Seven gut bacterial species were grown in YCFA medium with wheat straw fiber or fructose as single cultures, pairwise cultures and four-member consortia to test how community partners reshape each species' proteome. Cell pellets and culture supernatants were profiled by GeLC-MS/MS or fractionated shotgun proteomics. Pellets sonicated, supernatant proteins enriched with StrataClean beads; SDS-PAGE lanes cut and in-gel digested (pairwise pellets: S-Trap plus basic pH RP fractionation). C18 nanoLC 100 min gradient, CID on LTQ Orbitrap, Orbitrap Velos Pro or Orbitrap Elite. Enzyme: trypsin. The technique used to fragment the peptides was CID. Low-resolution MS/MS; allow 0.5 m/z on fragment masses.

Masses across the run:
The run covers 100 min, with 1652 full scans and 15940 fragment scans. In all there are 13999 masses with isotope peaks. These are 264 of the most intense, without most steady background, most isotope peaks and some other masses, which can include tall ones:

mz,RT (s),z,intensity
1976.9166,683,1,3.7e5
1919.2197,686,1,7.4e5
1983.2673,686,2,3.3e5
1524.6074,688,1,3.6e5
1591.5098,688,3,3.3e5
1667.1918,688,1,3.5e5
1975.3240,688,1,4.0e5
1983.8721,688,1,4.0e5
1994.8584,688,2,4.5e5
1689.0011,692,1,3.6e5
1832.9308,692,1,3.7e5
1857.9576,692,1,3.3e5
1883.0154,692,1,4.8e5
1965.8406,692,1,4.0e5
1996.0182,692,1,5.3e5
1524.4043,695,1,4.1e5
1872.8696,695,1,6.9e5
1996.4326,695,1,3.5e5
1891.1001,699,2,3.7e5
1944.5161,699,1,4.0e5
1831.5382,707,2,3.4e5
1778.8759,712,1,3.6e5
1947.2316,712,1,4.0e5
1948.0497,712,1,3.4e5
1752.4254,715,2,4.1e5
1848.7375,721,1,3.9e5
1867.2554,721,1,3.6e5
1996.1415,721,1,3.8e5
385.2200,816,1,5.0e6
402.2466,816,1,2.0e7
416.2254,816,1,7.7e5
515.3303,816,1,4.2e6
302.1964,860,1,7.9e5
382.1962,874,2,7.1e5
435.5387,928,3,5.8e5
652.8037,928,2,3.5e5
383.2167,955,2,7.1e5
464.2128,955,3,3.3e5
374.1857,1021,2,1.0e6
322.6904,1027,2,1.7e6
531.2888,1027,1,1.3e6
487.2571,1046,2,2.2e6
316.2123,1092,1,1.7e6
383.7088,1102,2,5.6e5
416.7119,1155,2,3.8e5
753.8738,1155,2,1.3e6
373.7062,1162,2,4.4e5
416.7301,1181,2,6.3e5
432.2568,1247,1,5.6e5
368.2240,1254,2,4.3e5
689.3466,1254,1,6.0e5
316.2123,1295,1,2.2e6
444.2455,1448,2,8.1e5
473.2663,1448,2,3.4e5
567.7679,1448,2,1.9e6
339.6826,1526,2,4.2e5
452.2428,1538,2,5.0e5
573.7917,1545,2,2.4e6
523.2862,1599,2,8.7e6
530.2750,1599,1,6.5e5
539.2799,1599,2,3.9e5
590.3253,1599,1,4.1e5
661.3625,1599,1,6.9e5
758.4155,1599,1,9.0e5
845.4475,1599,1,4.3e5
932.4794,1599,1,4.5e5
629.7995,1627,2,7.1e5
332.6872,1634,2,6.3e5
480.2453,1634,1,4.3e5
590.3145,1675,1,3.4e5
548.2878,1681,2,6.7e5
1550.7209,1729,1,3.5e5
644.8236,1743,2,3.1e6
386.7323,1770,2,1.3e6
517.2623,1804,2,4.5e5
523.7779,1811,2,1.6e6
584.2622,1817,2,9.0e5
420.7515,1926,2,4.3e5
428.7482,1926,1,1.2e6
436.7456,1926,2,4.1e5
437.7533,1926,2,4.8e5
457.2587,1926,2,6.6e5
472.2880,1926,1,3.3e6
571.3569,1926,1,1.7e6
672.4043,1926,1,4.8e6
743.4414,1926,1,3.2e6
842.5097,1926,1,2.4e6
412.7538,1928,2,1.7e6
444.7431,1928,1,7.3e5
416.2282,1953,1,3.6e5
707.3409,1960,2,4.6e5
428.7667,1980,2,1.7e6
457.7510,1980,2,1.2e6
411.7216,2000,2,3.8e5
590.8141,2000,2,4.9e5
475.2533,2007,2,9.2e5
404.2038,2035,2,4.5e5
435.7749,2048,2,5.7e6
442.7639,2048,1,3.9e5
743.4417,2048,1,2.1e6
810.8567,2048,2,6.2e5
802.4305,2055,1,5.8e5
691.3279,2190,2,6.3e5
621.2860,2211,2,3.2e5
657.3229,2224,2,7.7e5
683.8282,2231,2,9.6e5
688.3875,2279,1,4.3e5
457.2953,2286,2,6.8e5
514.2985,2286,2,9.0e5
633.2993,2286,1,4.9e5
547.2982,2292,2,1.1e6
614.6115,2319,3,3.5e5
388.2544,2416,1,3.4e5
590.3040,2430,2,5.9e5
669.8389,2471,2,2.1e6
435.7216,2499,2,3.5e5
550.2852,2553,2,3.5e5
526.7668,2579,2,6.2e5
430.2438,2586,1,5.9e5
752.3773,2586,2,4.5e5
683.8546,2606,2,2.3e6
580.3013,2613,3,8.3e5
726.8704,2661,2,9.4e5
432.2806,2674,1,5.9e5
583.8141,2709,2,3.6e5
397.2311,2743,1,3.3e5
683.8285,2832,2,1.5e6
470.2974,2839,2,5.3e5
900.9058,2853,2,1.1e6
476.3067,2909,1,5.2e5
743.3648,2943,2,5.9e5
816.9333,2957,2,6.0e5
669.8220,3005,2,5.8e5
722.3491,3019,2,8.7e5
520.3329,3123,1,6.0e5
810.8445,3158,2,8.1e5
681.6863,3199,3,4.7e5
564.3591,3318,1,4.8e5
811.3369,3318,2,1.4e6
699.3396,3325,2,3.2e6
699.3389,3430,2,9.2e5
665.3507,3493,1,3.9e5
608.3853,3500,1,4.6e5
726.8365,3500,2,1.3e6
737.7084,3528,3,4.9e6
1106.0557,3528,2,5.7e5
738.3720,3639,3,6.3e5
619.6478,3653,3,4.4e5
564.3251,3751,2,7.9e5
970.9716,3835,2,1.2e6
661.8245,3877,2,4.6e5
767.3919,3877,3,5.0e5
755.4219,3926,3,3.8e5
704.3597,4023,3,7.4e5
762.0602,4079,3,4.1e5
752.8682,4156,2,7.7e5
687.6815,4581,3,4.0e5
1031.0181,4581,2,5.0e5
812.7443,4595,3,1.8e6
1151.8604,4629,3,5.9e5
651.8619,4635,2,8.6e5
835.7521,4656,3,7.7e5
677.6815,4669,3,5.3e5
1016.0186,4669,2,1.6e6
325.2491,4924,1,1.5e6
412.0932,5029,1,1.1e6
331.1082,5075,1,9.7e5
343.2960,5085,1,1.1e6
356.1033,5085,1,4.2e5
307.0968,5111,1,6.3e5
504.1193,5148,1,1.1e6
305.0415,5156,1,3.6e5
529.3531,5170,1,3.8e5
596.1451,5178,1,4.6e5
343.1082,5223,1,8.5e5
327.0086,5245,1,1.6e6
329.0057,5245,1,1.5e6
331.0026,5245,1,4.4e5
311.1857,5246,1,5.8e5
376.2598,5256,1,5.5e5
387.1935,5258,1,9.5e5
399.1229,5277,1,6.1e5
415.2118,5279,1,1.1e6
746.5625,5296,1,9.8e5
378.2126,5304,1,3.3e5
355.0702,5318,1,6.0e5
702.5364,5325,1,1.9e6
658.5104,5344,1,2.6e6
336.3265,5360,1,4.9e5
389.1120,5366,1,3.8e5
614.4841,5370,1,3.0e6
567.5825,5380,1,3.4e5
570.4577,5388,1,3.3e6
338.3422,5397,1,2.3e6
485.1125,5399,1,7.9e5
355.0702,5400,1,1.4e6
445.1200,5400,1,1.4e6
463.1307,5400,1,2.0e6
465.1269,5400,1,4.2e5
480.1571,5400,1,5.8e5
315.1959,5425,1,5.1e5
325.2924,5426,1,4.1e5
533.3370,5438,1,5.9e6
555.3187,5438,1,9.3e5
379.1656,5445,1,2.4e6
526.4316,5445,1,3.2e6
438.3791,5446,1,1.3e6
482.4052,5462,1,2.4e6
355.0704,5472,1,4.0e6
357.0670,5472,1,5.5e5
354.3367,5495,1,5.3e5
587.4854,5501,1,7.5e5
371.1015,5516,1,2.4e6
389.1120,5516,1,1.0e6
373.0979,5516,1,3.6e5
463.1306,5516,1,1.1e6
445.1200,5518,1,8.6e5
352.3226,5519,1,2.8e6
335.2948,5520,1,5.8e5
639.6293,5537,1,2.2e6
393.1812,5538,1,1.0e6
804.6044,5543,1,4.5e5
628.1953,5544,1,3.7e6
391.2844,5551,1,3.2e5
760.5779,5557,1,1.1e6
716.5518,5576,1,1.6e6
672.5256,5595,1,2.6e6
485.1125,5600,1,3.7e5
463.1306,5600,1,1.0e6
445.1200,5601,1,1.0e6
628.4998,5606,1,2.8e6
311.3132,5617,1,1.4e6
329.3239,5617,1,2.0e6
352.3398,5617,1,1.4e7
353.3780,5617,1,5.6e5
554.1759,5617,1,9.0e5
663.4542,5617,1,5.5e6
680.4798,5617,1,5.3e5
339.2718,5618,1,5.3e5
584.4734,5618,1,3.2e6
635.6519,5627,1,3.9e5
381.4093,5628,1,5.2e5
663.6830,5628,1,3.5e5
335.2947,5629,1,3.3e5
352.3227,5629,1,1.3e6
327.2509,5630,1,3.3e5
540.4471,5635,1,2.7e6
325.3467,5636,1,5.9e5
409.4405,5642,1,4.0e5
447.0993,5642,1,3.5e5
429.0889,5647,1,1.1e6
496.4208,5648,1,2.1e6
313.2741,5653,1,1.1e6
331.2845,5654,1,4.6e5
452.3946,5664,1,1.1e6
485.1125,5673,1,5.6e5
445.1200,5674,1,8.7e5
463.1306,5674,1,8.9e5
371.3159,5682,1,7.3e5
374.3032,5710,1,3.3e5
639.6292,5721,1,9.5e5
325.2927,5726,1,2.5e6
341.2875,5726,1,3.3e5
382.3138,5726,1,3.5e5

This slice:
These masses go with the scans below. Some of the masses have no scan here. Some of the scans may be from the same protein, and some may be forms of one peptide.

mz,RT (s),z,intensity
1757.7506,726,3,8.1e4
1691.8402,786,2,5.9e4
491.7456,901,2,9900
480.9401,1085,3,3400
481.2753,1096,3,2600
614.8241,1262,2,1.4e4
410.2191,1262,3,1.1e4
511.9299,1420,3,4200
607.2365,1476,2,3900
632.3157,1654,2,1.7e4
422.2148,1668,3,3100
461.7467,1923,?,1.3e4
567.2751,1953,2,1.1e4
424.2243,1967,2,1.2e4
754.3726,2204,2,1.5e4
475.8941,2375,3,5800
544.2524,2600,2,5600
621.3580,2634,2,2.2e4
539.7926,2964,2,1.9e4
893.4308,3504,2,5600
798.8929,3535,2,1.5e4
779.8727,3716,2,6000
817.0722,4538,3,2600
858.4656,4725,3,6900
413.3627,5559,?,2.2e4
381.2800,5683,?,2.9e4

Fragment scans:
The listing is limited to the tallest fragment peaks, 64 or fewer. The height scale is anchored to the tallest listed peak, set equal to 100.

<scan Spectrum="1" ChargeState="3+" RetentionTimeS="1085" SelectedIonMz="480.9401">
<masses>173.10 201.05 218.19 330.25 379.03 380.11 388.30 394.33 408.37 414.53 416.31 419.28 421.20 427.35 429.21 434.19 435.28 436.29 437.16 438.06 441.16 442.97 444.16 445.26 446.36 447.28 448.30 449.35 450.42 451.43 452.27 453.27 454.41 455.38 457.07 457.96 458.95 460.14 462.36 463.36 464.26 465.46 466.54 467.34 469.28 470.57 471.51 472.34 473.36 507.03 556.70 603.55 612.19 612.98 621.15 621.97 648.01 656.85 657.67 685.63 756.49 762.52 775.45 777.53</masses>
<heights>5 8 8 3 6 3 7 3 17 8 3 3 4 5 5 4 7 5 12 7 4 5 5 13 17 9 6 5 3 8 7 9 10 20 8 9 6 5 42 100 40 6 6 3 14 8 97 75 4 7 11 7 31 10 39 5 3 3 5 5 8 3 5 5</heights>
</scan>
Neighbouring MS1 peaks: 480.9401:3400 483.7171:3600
Best candidate: AEEVKKPVNVEAK
Confidence: 99%
Close rivals: -
From: Translation initiation factor IF-2 (infB, A0A1M6CDV7, Butyrivibrio fibrisolvens)
Assignments: {"a2": 173.10, "y2": 218.19, "y8(2+)": 442.97, "y4": 446.36, "y9(2+)": 507.03, "y10(2+)": 556.70, "b11(2+) or y11-18(2+)": 612.19, "y11(2+)": 621.15, "y7": 756.49}

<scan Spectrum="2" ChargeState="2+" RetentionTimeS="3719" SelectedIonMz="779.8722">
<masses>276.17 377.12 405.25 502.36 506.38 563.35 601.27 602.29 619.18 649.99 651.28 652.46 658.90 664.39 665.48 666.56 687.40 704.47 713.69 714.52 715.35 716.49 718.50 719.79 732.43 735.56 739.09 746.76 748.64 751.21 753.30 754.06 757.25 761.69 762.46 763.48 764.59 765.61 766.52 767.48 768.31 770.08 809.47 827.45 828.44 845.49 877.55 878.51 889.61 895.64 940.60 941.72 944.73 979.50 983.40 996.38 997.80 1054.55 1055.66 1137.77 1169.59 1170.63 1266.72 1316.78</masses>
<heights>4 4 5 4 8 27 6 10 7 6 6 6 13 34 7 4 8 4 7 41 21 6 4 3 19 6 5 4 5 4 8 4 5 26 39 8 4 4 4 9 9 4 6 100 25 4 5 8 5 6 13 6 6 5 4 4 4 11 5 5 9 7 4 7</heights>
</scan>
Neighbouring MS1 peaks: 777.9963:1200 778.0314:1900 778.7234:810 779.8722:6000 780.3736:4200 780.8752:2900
Best candidate: ELFDNIYTGTETR
Confidence: 99%
Close rivals: -
From: Permease (SAMN02745229_03969, A0A1M6FTV0, Butyrivibrio fibrisolvens)
Assignments: {"y2": 276.17, "y3": 405.25, "y4": 506.38, "y5": 563.35, "b5-18": 601.27, "b5-17": 602.29, "y11(2+)": 658.90, "y6": 664.39, "y6 13C": 665.48, "a6": 704.47, "b6-18": 714.52, "b6": 732.43, "y7-18": 809.47, "y7": 827.45, "y7 13C": 828.44, "b7-18": 877.55, "b7-17": 878.51, "y8": 940.60, "y8 13C": 941.72, "b8-17": 979.50, "y9": 1054.55, "y9 13C": 1055.66, "y10": 1169.59, "y10 13C": 1170.63, "y11": 1316.78}

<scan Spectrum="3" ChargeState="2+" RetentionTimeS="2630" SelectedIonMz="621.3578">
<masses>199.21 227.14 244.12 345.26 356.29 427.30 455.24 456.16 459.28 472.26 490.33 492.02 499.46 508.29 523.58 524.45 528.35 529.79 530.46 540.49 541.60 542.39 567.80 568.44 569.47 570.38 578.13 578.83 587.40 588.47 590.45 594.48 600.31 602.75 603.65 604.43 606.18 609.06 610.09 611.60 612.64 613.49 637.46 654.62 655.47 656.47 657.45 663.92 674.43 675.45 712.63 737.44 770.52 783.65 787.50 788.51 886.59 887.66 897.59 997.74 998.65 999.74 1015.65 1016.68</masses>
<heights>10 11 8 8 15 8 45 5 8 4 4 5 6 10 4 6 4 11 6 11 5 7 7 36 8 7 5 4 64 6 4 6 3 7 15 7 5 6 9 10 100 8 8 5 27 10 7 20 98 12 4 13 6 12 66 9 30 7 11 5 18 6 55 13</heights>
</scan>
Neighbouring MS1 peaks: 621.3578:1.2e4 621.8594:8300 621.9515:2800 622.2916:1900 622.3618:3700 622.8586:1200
Best candidate: LIEVISGANTPK
Confidence: 99%
Close rivals: -
From: 3-hydroxybutyryl-CoA dehydrogenase (SAMN02745229_03521, A0A1M6DHA0, Butyrivibrio fibrisolvens)
Assignments: {"a2": 199.21, "b2 or y2-17": 227.14, "y2": 244.12, "y3": 345.26, "b3": 356.29, "a4": 427.30, "b4": 455.24, "b4 13C": 456.16, "y4": 459.28, "y10(2+)": 508.29, "y5": 530.46, "a5": 540.49, "b5": 568.44, "y6": 587.40, "y6 13C": 588.47, "precursor-18(2+)": 612.64, "b6-18": 637.46, "b6": 655.47, "b6 13C": 656.47, "y7": 674.43, "y7 13C": 675.45, "b7": 712.63, "y8-17": 770.52, "b8": 783.65, "y8": 787.50, "y8 13C": 788.51, "y9": 886.59, "y9 13C": 887.66, "b9": 897.59, "b10": 998.65, "b10 13C": 999.74, "y10": 1015.65, "y10 13C": 1016.68}

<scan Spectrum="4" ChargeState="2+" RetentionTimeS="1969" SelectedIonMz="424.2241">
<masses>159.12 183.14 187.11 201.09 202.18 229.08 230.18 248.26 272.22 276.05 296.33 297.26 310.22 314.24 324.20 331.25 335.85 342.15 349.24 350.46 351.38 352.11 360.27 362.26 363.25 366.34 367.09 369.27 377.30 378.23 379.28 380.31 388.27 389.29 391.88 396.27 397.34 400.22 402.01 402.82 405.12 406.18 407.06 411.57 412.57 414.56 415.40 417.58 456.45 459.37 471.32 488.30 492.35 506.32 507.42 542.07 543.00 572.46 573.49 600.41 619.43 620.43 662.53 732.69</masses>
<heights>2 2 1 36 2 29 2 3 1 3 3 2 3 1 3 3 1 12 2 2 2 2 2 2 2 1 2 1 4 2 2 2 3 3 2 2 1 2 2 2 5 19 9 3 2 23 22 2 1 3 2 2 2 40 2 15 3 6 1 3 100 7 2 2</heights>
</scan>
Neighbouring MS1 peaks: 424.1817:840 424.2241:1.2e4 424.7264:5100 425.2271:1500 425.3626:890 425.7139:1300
Best candidate: DLIEETK
Confidence: 75%
Close rivals: -
From: Translation initiation factor IF-2 (infB, A0A1M6CDV7, Butyrivibrio fibrisolvens), if the peptide is right
Assignments: {"a2": 201.09, "b2": 229.08, "y2": 248.26, "y5(2+)": 310.22, "b3-18": 324.20, "b3": 342.15, "y3": 377.30, "b4": 471.32, "y4-18": 488.30, "y4": 506.32, "y4 13C": 507.42, "b5": 600.41, "y5": 619.43, "y5 13C": 620.43}

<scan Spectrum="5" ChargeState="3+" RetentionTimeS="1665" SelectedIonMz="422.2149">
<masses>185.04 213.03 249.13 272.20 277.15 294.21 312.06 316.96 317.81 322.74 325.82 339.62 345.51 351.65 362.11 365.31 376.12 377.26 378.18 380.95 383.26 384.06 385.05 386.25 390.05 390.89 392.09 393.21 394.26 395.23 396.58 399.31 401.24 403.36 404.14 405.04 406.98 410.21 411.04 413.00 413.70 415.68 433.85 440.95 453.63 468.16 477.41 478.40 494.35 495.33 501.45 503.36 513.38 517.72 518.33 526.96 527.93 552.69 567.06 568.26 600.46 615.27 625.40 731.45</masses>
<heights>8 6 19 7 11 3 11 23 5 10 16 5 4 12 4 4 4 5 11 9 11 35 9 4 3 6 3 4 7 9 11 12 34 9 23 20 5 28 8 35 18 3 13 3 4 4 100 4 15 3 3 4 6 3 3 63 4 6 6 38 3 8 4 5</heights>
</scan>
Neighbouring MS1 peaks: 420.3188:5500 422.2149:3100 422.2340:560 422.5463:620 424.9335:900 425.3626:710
Best candidate: DPVSTDQHLPR
Confidence: 99%
Close rivals: -
From: Permease (SAMN02745229_03969, A0A1M6FTV0, Butyrivibrio fibrisolvens)
Assignments: {"a2": 185.04, "b2": 213.03, "y2": 272.20, "b3": 312.06, "y5(2+)": 325.82, "y9(3+)": 351.65, "y6(2+)": 383.26, "y10(3+)": 384.06, "b4": 399.31, "y7(2+)": 433.85, "y8(2+)": 477.41, "y9(2+)": 526.96, "b6": 615.27}

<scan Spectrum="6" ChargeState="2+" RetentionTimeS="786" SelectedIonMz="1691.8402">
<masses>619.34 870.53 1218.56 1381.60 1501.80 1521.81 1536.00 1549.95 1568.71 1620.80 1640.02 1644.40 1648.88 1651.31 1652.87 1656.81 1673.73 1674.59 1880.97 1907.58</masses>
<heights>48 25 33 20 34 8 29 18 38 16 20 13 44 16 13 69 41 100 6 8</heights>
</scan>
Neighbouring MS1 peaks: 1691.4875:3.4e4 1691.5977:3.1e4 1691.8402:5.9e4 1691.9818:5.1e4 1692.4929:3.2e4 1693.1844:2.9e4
Best candidate: none found

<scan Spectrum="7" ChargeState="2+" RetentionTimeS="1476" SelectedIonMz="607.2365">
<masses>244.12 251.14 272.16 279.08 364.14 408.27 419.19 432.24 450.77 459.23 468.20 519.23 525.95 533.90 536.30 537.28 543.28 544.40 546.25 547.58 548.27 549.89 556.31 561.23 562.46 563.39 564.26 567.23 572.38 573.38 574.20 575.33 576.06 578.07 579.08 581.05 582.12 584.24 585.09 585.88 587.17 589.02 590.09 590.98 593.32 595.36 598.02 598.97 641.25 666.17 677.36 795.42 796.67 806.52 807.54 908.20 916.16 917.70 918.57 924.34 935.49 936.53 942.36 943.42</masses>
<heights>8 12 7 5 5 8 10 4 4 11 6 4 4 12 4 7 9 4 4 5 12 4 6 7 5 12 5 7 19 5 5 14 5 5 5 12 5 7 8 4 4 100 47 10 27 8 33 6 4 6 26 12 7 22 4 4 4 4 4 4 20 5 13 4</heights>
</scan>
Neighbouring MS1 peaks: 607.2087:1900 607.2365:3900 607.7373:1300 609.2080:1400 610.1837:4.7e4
Best candidate: DYEEEEM(+15.99)PR
Confidence: 99%
Close rivals: -
From: Translation initiation factor IF-2 (infB, A0A1M6CDV7, Butyrivibrio fibrisolvens)
Assignments: {"a2": 251.14, "y2": 272.16, "b2": 279.08, "b3": 408.27, "y3": 419.19, "b4-18": 519.23, "b4": 537.28, "y4": 548.27, "precursor-18(2+)": 598.02, "b5": 666.17, "y5": 677.36, "b6": 795.42, "y6": 806.52, "y6 13C": 807.54, "b7-18": 924.34, "y7": 935.49, "y7 13C": 936.53, "b7": 942.36, "b7 13C": 943.42}

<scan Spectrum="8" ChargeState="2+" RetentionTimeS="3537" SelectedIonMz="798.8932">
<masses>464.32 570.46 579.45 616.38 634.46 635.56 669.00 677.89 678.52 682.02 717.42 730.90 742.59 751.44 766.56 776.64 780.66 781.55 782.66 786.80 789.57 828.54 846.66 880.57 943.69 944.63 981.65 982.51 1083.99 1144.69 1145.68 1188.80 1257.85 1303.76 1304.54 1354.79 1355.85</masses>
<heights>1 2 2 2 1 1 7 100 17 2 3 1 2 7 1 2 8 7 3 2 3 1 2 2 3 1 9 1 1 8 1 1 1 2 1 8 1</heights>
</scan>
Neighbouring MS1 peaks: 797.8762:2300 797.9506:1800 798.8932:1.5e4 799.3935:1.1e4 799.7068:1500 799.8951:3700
Best candidate: IEPLYTEGDDAVFK
Confidence: 99%
Close rivals: -
From: Permease (SAMN02745229_03969, A0A1M6FTV0, Butyrivibrio fibrisolvens)
Assignments: {"y5": 579.45, "b5": 616.38, "y12-18(2+)": 669.00, "y12(2+)": 677.89, "b6": 717.42, "y7": 751.44, "b7": 846.66, "y9": 981.65, "y9 13C": 982.51, "y10": 1144.69, "y10 13C": 1145.68, "b12": 1303.76, "y12": 1354.79, "y12 13C": 1355.85}

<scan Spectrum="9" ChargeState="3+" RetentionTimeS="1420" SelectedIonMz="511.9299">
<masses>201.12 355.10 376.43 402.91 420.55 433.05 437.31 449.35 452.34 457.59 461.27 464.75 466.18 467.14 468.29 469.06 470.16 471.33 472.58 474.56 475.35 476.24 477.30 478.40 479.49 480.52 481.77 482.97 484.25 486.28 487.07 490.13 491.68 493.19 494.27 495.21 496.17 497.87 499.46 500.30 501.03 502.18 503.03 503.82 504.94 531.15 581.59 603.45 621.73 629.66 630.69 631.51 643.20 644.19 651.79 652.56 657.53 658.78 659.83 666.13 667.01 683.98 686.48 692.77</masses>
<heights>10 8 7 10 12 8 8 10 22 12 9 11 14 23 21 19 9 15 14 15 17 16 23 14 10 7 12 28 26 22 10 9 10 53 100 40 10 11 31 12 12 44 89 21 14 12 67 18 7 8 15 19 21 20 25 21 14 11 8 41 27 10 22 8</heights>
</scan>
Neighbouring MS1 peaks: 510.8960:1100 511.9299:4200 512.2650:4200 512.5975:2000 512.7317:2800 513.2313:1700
Best candidate: DSAVTEKEAGGITQK
Confidence: 98%
Close rivals: -
From: Translation initiation factor IF-2 (infB, A0A1M6CDV7, Butyrivibrio fibrisolvens)
Assignments: {"y3": 376.43, "b9(2+) or y9(2+)": 466.18, "y11(2+)": 581.59, "y6 or b6": 603.45, "y13(2+)": 666.13}

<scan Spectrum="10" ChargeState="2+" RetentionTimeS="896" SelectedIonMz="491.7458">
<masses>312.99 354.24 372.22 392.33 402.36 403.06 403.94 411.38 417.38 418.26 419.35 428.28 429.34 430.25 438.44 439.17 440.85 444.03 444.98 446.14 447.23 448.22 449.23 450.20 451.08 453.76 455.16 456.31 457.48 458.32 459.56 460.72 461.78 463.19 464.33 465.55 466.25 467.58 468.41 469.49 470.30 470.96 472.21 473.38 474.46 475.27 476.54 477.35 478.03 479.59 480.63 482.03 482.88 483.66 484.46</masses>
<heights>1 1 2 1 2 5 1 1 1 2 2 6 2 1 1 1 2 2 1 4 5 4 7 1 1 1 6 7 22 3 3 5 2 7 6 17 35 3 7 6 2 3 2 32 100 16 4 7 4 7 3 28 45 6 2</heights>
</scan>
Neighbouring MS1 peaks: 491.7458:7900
Best candidate: not identified

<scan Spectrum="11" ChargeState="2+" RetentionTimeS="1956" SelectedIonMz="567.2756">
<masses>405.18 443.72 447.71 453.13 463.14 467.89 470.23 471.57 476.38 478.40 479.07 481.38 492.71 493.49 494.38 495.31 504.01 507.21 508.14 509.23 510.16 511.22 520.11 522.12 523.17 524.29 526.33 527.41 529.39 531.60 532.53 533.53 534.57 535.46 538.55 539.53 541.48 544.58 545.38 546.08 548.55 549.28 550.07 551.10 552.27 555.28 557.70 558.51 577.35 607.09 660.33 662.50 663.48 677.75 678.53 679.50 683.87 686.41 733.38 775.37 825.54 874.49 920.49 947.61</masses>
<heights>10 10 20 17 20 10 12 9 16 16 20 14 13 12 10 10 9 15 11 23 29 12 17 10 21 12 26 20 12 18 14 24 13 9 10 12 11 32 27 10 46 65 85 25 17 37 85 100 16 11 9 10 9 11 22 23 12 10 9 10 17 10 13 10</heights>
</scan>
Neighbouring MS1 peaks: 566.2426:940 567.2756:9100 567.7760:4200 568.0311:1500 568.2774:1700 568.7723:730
Best candidate: unknown

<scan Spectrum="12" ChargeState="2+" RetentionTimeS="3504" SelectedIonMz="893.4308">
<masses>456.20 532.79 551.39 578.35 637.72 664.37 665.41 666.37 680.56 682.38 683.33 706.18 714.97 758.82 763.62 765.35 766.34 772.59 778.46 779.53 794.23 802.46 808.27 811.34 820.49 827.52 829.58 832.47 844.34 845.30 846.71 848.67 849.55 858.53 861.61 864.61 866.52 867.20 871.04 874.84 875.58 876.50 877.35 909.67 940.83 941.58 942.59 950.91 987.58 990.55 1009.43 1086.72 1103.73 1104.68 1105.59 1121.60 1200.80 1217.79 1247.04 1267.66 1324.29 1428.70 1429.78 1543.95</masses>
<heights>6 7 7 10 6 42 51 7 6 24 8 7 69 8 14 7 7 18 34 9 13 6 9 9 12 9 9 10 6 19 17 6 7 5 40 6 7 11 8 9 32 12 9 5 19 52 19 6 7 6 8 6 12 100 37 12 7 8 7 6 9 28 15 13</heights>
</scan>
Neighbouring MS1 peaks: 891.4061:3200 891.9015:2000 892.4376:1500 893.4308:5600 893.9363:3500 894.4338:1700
Best candidate: EIDPNIYYISDGTGTK
Confidence: 99%
Close rivals: -
From: Zinc-ribbon domain-containing protein (SAMN02745229_00630, A0A1M5TUG4, Butyrivibrio fibrisolvens)
Assignments: {"b5-18": 551.39, "y6": 578.35, "b6-18": 664.37, "y7": 665.41, "b6": 682.38, "b6 13C": 683.33, "y13(2+)": 714.97, "y14-18(2+)": 763.62, "y14(2+)": 772.59, "y8": 778.46, "y8 13C": 779.53, "b7-18": 827.52, "b7": 845.30, "y9": 941.58, "y9 13C": 942.59, "b8-18": 990.55, "y10-18": 1086.72, "b9-18": 1103.73, "y10": 1104.68, "y10 13C": 1105.59, "b9": 1121.60, "y11": 1217.79, "y13": 1428.70, "y13 13C": 1429.78, "y14": 1543.95}

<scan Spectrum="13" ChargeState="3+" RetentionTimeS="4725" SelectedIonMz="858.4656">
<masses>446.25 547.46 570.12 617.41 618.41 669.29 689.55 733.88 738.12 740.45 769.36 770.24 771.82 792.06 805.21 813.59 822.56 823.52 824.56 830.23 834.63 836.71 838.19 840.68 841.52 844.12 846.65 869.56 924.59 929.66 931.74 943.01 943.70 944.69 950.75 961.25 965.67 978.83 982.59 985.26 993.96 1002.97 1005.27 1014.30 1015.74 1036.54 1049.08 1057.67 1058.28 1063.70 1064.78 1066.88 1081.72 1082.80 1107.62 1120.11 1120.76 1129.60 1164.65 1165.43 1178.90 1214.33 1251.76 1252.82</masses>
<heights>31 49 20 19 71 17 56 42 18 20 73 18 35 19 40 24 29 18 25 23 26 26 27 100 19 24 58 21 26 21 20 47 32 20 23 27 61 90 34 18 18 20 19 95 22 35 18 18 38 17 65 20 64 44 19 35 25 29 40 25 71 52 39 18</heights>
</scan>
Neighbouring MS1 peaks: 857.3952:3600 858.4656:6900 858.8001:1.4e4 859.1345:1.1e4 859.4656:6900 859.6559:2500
Best candidate: EIAQQEGLLVGISAGAALYAATEVAK
Confidence: 99%
Close rivals: -
From: Cysteine synthase (cysK, A0A9D5P5L2, Xylanibacter ruminicola)
Assignments: {"y4": 446.25, "y5": 547.46, "y6": 618.41, "y7": 689.55, "b15(2+)": 733.88, "b16(2+)": 769.36, "b17(2+)": 805.21, "b8": 869.56, "b19(2+)": 943.01, "y9": 965.67, "b20(2+)": 978.83, "b9": 982.59, "y21(2+)": 1002.97, "b21-18(2+)": 1005.27, "b21(2+)": 1014.30, "y10": 1036.54, "b10-18": 1063.70, "b22(2+)": 1064.78, "y22(2+)": 1066.88, "b10": 1081.72, "b10 13C": 1082.80, "y11": 1107.62, "b23-18(2+)": 1120.11, "y12": 1164.65, "b24(2+)": 1178.90, "b25(2+)": 1214.33, "b12": 1251.76, "b12 13C": 1252.82}

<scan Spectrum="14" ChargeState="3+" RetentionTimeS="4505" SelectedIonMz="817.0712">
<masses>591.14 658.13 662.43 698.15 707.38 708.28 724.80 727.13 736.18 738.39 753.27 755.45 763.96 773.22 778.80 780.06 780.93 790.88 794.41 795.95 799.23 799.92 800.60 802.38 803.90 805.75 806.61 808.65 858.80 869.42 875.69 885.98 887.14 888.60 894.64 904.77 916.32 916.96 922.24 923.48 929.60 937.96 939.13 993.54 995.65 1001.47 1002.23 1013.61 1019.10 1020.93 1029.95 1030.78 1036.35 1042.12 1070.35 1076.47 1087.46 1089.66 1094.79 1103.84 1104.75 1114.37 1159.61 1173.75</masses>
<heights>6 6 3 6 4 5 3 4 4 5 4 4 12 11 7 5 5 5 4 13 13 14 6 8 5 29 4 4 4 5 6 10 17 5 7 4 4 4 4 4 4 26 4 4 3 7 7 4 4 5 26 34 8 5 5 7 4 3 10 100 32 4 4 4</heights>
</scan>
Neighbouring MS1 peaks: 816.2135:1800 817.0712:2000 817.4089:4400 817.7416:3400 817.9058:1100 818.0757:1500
Best candidate: DQFGQTFVIVTHDEGLASITDR
Confidence: 99%
Close rivals: -
From: Lipoprotein-releasing system ATP-binding protein (lolD, A0A1M7LMD7, Xylanibacter ruminicola)
Assignments: {"y5": 591.14, "y14(2+)": 763.96, "y16(2+)": 887.14, "y17(2+)": 937.96, "y19(2+) or b19(2+)": 1029.95, "b9": 1036.35, "y10": 1076.47, "y20(2+)": 1103.84}

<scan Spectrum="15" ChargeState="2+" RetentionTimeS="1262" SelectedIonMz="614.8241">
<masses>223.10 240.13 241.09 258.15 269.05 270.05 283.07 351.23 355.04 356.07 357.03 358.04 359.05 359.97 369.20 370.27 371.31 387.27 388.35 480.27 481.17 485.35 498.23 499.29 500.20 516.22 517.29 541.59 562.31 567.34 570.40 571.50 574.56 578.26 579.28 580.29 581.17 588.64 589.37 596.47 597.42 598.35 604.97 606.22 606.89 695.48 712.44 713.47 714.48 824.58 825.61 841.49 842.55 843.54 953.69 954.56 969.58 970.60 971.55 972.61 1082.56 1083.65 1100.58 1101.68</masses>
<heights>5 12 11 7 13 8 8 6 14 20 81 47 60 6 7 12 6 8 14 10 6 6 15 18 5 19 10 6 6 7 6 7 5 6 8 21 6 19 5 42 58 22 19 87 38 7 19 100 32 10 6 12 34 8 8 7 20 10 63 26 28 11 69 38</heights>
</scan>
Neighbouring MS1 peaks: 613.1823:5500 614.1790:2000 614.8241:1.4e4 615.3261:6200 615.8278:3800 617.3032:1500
Best candidate: KEEEPVEQIK
Confidence: 99%
Close rivals: -
From: Translation initiation factor IF-2 (infB, A0A1M6CDV7, Butyrivibrio fibrisolvens)
Assignments: {"b2-18": 240.13, "b2": 258.15, "b6(2+) or y6(2+)": 357.03, "b3-18": 369.20, "y3-18 or b3-17": 370.27, "b3": 387.27, "y3": 388.35, "b4-18": 498.23, "b4-17 or y4-18": 499.29, "b4": 516.22, "precursor-18(2+)": 606.22, "b6": 712.44, "y6": 713.47, "y6 13C": 714.48, "b7": 841.49, "y7": 842.55, "y7 13C": 843.54, "b8": 969.58, "b8 13C": 970.60, "y8": 971.55, "y8 13C": 972.61, "b9": 1082.56, "b9 13C": 1083.65, "y9": 1100.58, "y9 13C": 1101.68}

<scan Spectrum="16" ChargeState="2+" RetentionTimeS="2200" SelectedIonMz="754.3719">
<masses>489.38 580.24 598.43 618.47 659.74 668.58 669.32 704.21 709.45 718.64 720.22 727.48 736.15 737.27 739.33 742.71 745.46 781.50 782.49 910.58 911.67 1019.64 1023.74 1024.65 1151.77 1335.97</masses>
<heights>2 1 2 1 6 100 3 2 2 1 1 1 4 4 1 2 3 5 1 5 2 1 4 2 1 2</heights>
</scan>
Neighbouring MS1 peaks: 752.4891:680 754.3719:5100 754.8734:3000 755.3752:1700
Best candidate: TAPSQLEYESNIR
Confidence: 99%
Close rivals: -
From: Translation initiation factor IF-2 (infB, A0A1M6CDV7, Butyrivibrio fibrisolvens)
Assignments: {"y4": 489.38, "b6": 598.43, "y5": 618.47, "y11(2+)": 668.58, "b7-18": 709.45, "b7": 727.48, "precursor-18(2+)": 745.46, "y6": 781.50, "y6 13C": 782.49, "y7": 910.58, "y7 13C": 911.67, "b9": 1019.64, "y8": 1023.74, "y8 13C": 1024.65}

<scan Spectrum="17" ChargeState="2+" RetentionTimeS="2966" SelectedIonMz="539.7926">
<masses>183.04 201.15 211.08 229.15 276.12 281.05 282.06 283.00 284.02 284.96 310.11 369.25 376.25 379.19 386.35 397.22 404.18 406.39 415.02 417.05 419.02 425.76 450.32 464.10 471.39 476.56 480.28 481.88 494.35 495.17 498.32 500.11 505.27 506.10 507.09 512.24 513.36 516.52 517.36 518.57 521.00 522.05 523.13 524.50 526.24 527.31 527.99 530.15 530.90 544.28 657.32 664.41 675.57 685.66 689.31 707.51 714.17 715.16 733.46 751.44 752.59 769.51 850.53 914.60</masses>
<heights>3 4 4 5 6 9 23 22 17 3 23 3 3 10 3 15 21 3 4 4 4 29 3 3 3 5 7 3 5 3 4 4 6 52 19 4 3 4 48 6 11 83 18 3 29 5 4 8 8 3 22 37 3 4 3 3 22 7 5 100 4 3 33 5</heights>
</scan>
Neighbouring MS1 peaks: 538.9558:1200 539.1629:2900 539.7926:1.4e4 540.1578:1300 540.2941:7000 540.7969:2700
Best candidate: EVVSFLQEK
Confidence: 98%
Close rivals: -
From: Translation initiation factor IF-2 (infB, A0A1M6CDV7, Butyrivibrio fibrisolvens)
Assignments: {"a2": 201.15, "b2-18": 211.08, "b2": 229.15, "y2": 276.12, "b3-18": 310.11, "y6(2+)": 376.25, "b4-18": 397.22, "y3": 404.18, "y7(2+)": 425.76, "y4": 517.36, "b5-18": 544.28, "b6-18": 657.32, "y5": 664.41, "y6-18": 733.46, "y6": 751.44, "y6 13C": 752.59, "y7": 850.53}

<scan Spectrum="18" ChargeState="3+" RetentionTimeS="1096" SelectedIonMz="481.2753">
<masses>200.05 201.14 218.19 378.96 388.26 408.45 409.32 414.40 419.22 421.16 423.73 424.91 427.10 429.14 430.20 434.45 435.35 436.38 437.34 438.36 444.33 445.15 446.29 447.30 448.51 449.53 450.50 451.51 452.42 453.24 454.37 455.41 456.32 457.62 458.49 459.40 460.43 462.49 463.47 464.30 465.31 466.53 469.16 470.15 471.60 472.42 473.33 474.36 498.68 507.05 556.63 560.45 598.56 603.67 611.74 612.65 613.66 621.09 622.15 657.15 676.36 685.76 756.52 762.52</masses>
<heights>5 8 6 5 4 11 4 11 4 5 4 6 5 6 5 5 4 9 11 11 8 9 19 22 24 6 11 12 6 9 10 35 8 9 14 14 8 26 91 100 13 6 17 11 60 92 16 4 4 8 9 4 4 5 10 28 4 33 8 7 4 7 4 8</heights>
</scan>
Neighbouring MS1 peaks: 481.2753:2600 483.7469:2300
Best candidate: AEEVKKPVNVEAK via the M+1 peak
Confidence: 50%
Close rivals: -
From: Translation initiation factor IF-2 (infB, A0A1M6CDV7, Butyrivibrio fibrisolvens), if the peptide is right
Assignments: {"y2": 218.19, "y7(2+)": 378.96, "y11(3+)": 414.40, "y4": 446.29, "y9(2+)": 507.05, "y10(2+)": 556.63, "y5": 560.45, "b11(2+) or y11-17(2+)": 612.65, "y11(2+)": 621.09, "y7": 756.52}

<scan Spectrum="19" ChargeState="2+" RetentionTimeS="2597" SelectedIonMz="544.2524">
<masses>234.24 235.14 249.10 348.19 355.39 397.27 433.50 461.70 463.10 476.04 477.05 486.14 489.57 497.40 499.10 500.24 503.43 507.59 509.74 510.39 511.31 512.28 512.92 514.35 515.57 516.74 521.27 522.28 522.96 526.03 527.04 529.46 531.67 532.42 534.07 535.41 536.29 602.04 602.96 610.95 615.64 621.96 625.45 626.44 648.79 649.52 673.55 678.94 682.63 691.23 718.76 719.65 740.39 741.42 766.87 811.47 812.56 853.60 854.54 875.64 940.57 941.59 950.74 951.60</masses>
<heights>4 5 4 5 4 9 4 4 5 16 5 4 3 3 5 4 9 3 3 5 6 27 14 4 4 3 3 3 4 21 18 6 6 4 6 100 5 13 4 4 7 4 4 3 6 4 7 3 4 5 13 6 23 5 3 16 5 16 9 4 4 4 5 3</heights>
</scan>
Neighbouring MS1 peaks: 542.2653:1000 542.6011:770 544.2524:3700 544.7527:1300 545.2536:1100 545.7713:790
Best candidate: M(+15.99)SLDDLYSK
Confidence: 99%
Close rivals: -
From: Translation initiation factor IF-2 (infB, A0A1M6CDV7, Butyrivibrio fibrisolvens)
Assignments: {"y2": 234.24, "b2": 235.14, "b3": 348.19, "y3": 397.27, "b4": 463.10, "y4": 510.39, "precursor-18(2+)": 535.41, "y5": 625.45, "b6": 691.23, "y6": 740.39, "y6 13C": 741.42, "y7": 853.60, "y8": 940.57}

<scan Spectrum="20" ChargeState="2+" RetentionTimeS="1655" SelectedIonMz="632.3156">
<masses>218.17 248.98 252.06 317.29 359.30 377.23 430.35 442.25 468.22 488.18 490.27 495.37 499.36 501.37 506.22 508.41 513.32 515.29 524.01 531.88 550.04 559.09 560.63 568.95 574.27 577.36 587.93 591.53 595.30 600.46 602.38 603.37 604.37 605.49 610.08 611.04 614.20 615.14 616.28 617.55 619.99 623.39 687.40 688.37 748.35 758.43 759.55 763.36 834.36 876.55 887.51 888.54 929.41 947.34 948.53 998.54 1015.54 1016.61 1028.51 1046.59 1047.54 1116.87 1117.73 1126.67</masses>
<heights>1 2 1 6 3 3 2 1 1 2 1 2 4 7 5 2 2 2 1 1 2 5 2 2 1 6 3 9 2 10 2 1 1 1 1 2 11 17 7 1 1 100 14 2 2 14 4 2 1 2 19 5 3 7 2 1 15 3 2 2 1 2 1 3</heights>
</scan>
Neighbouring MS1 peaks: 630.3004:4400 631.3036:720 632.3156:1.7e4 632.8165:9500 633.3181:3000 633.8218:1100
Best candidate: M(+15.99)TQEAADAIVAK
Confidence: 99%
Close rivals: -
From: 3-hydroxybutyryl-CoA dehydrogenase (SAMN02745229_03521, A0A1M6DHA0, Butyrivibrio fibrisolvens)
Assignments: {"b2": 248.98, "y3": 317.29, "b3-18": 359.30, "b3": 377.23, "y4": 430.35, "y10-18(2+)": 499.36, "y5": 501.37, "b4": 506.22, "y10(2+)": 508.41, "b5": 577.36, "precursor-18(2+)": 623.39, "y7": 687.40, "y7 13C": 688.37, "y8": 758.43, "y8 13C": 759.55, "y9": 887.51, "y9 13C": 888.54, "b9-18": 929.41, "b9": 947.34, "b9 13C": 948.53, "y10": 1015.54, "y10 13C": 1016.61, "b10": 1046.59, "b10 13C": 1047.54}

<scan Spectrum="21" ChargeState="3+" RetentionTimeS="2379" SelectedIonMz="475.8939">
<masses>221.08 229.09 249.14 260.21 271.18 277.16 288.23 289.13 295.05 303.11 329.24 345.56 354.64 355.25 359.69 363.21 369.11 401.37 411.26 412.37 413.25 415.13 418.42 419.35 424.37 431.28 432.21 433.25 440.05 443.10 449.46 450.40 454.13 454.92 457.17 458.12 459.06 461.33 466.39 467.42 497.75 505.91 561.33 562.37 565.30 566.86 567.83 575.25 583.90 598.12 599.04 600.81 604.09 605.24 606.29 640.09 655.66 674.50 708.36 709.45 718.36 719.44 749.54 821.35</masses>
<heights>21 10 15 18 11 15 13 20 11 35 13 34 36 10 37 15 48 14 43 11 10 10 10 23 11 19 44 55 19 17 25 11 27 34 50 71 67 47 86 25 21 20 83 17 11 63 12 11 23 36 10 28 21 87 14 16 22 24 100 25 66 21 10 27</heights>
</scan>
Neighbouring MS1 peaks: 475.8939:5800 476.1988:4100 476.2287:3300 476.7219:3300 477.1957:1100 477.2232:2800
Best candidate: RGDEM(+15.99)IFEGDLK
Confidence: 99%
Close rivals: -
From: Translation initiation factor IF-2 (infB, A0A1M6CDV7, Butyrivibrio fibrisolvens)
Assignments: {"y2": 260.21, "b5(2+)": 303.11, "b3": 329.24, "y6(2+)": 354.64, "b6(2+)": 359.69, "y7(2+)": 411.26, "b7-18(2+)": 424.37, "y4": 432.21, "b7(2+)": 433.25, "b4": 458.12, "b8(2+)": 497.75, "y5": 561.33, "y5 13C": 562.37, "b10(2+)": 583.90, "b5": 605.24, "b5 13C": 606.29, "y6": 708.36, "y6 13C": 709.45, "b6": 718.36, "b6 13C": 719.44, "y7": 821.35}

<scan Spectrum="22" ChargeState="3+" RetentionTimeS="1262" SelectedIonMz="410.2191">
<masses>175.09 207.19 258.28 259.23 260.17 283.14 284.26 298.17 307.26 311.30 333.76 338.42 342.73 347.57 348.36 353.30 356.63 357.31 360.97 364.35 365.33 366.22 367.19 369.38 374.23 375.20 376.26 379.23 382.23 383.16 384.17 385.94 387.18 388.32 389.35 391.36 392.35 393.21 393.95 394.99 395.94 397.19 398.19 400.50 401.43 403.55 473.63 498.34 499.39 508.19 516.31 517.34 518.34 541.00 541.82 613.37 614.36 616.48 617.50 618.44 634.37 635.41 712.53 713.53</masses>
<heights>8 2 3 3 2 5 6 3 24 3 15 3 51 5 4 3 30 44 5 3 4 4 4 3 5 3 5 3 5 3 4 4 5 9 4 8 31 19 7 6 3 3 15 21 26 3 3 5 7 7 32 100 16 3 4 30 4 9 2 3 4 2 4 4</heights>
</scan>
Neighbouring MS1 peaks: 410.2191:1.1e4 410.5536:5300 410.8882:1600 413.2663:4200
The same neutral mass as scan 15, at another charge and at about the same time. Recurring here: scan 15's b2, b3, b4 and y3.
Best candidate: KEEEPVEQIK
Confidence: 99%
Close rivals: -
From: Translation initiation factor IF-2 (infB, A0A1M6CDV7, Butyrivibrio fibrisolvens)
Assignments: {"b2": 258.28, "b5(2+)": 307.26, "b6(2+)": 356.63, "y6(2+)": 357.31, "b3": 387.18, "y3": 388.32, "b4": 516.31, "y4": 517.34, "y4 13C": 518.34, "b5": 613.37, "b5 13C": 614.36, "y5": 616.48, "y5 13C": 617.50}

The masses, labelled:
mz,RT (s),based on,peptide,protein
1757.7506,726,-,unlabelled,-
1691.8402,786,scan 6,unlabelled,-
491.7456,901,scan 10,unlabelled,-
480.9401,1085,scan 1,AEEVKKPVNVEAK,infB
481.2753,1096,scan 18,AEEVKKPVNVEAK via the M+1 peak (only a guess),"infB, if the peptide is right"
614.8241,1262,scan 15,KEEEPVEQIK,infB
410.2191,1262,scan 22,KEEEPVEQIK,infB
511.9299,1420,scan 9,DSAVTEKEAGGITQK,infB
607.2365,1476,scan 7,DYEEEEM(+15.99)PR,infB
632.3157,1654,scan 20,M(+15.99)TQEAADAIVAK,3-hydroxybutyryl-CoA dehydrogenase (A0A1M6DHA0)
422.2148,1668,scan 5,DPVSTDQHLPR,Permease (A0A1M6FTV0)
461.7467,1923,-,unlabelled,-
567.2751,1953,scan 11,unlabelled,-
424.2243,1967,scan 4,DLIEETK (uncertain),"infB, if the peptide is right"
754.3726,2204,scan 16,TAPSQLEYESNIR,infB
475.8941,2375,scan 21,RGDEM(+15.99)IFEGDLK,infB
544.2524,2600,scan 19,M(+15.99)SLDDLYSK,infB
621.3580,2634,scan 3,LIEVISGANTPK,3-hydroxybutyryl-CoA dehydrogenase (A0A1M6DHA0)
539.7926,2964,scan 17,EVVSFLQEK,infB
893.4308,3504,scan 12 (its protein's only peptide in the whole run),EIDPNIYYISDGTGTK,Zinc-ribbon domain-containing protein (A0A1M5TUG4) (rests on one peptide)
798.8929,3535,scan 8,IEPLYTEGDDAVFK,Permease (A0A1M6FTV0)
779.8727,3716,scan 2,ELFDNIYTGTETR,Permease (A0A1M6FTV0)
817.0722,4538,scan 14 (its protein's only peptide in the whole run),DQFGQTFVIVTHDEGLASITDR,lolD (rests on one peptide)
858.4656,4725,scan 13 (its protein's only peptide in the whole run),EIAQQEGLLVGISAGAALYAATEVAK,cysK (rests on one peptide)
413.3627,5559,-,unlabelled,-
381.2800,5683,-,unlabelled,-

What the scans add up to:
- Scans 1, 7, 9, 15, 16, 17, 19, 21 and 22: 8 peptides of Translation initiation factor IF-2 (infB, A0A1M6CDV7, Butyrivibrio fibrisolvens). These scans cover residues 19-27, 182-194, 234-246, 397-405, 419-428, 534-548, 794-802 and 954-965 of its 1010 residues. Scans 4 and 18 may belong here too.
- Scans 2, 5 and 8: 3 peptides of Permease (SAMN02745229_03969, A0A1M6FTV0, Butyrivibrio fibrisolvens). These scans cover residues 204-227 and 559-572 of its 587 residues.
- Scans 3 and 20: 2 peptides of 3-hydroxybutyryl-CoA dehydrogenase (SAMN02745229_03521, A0A1M6DHA0, Butyrivibrio fibrisolvens). These scans cover residues 58-69 and 148-159 of its 292 residues.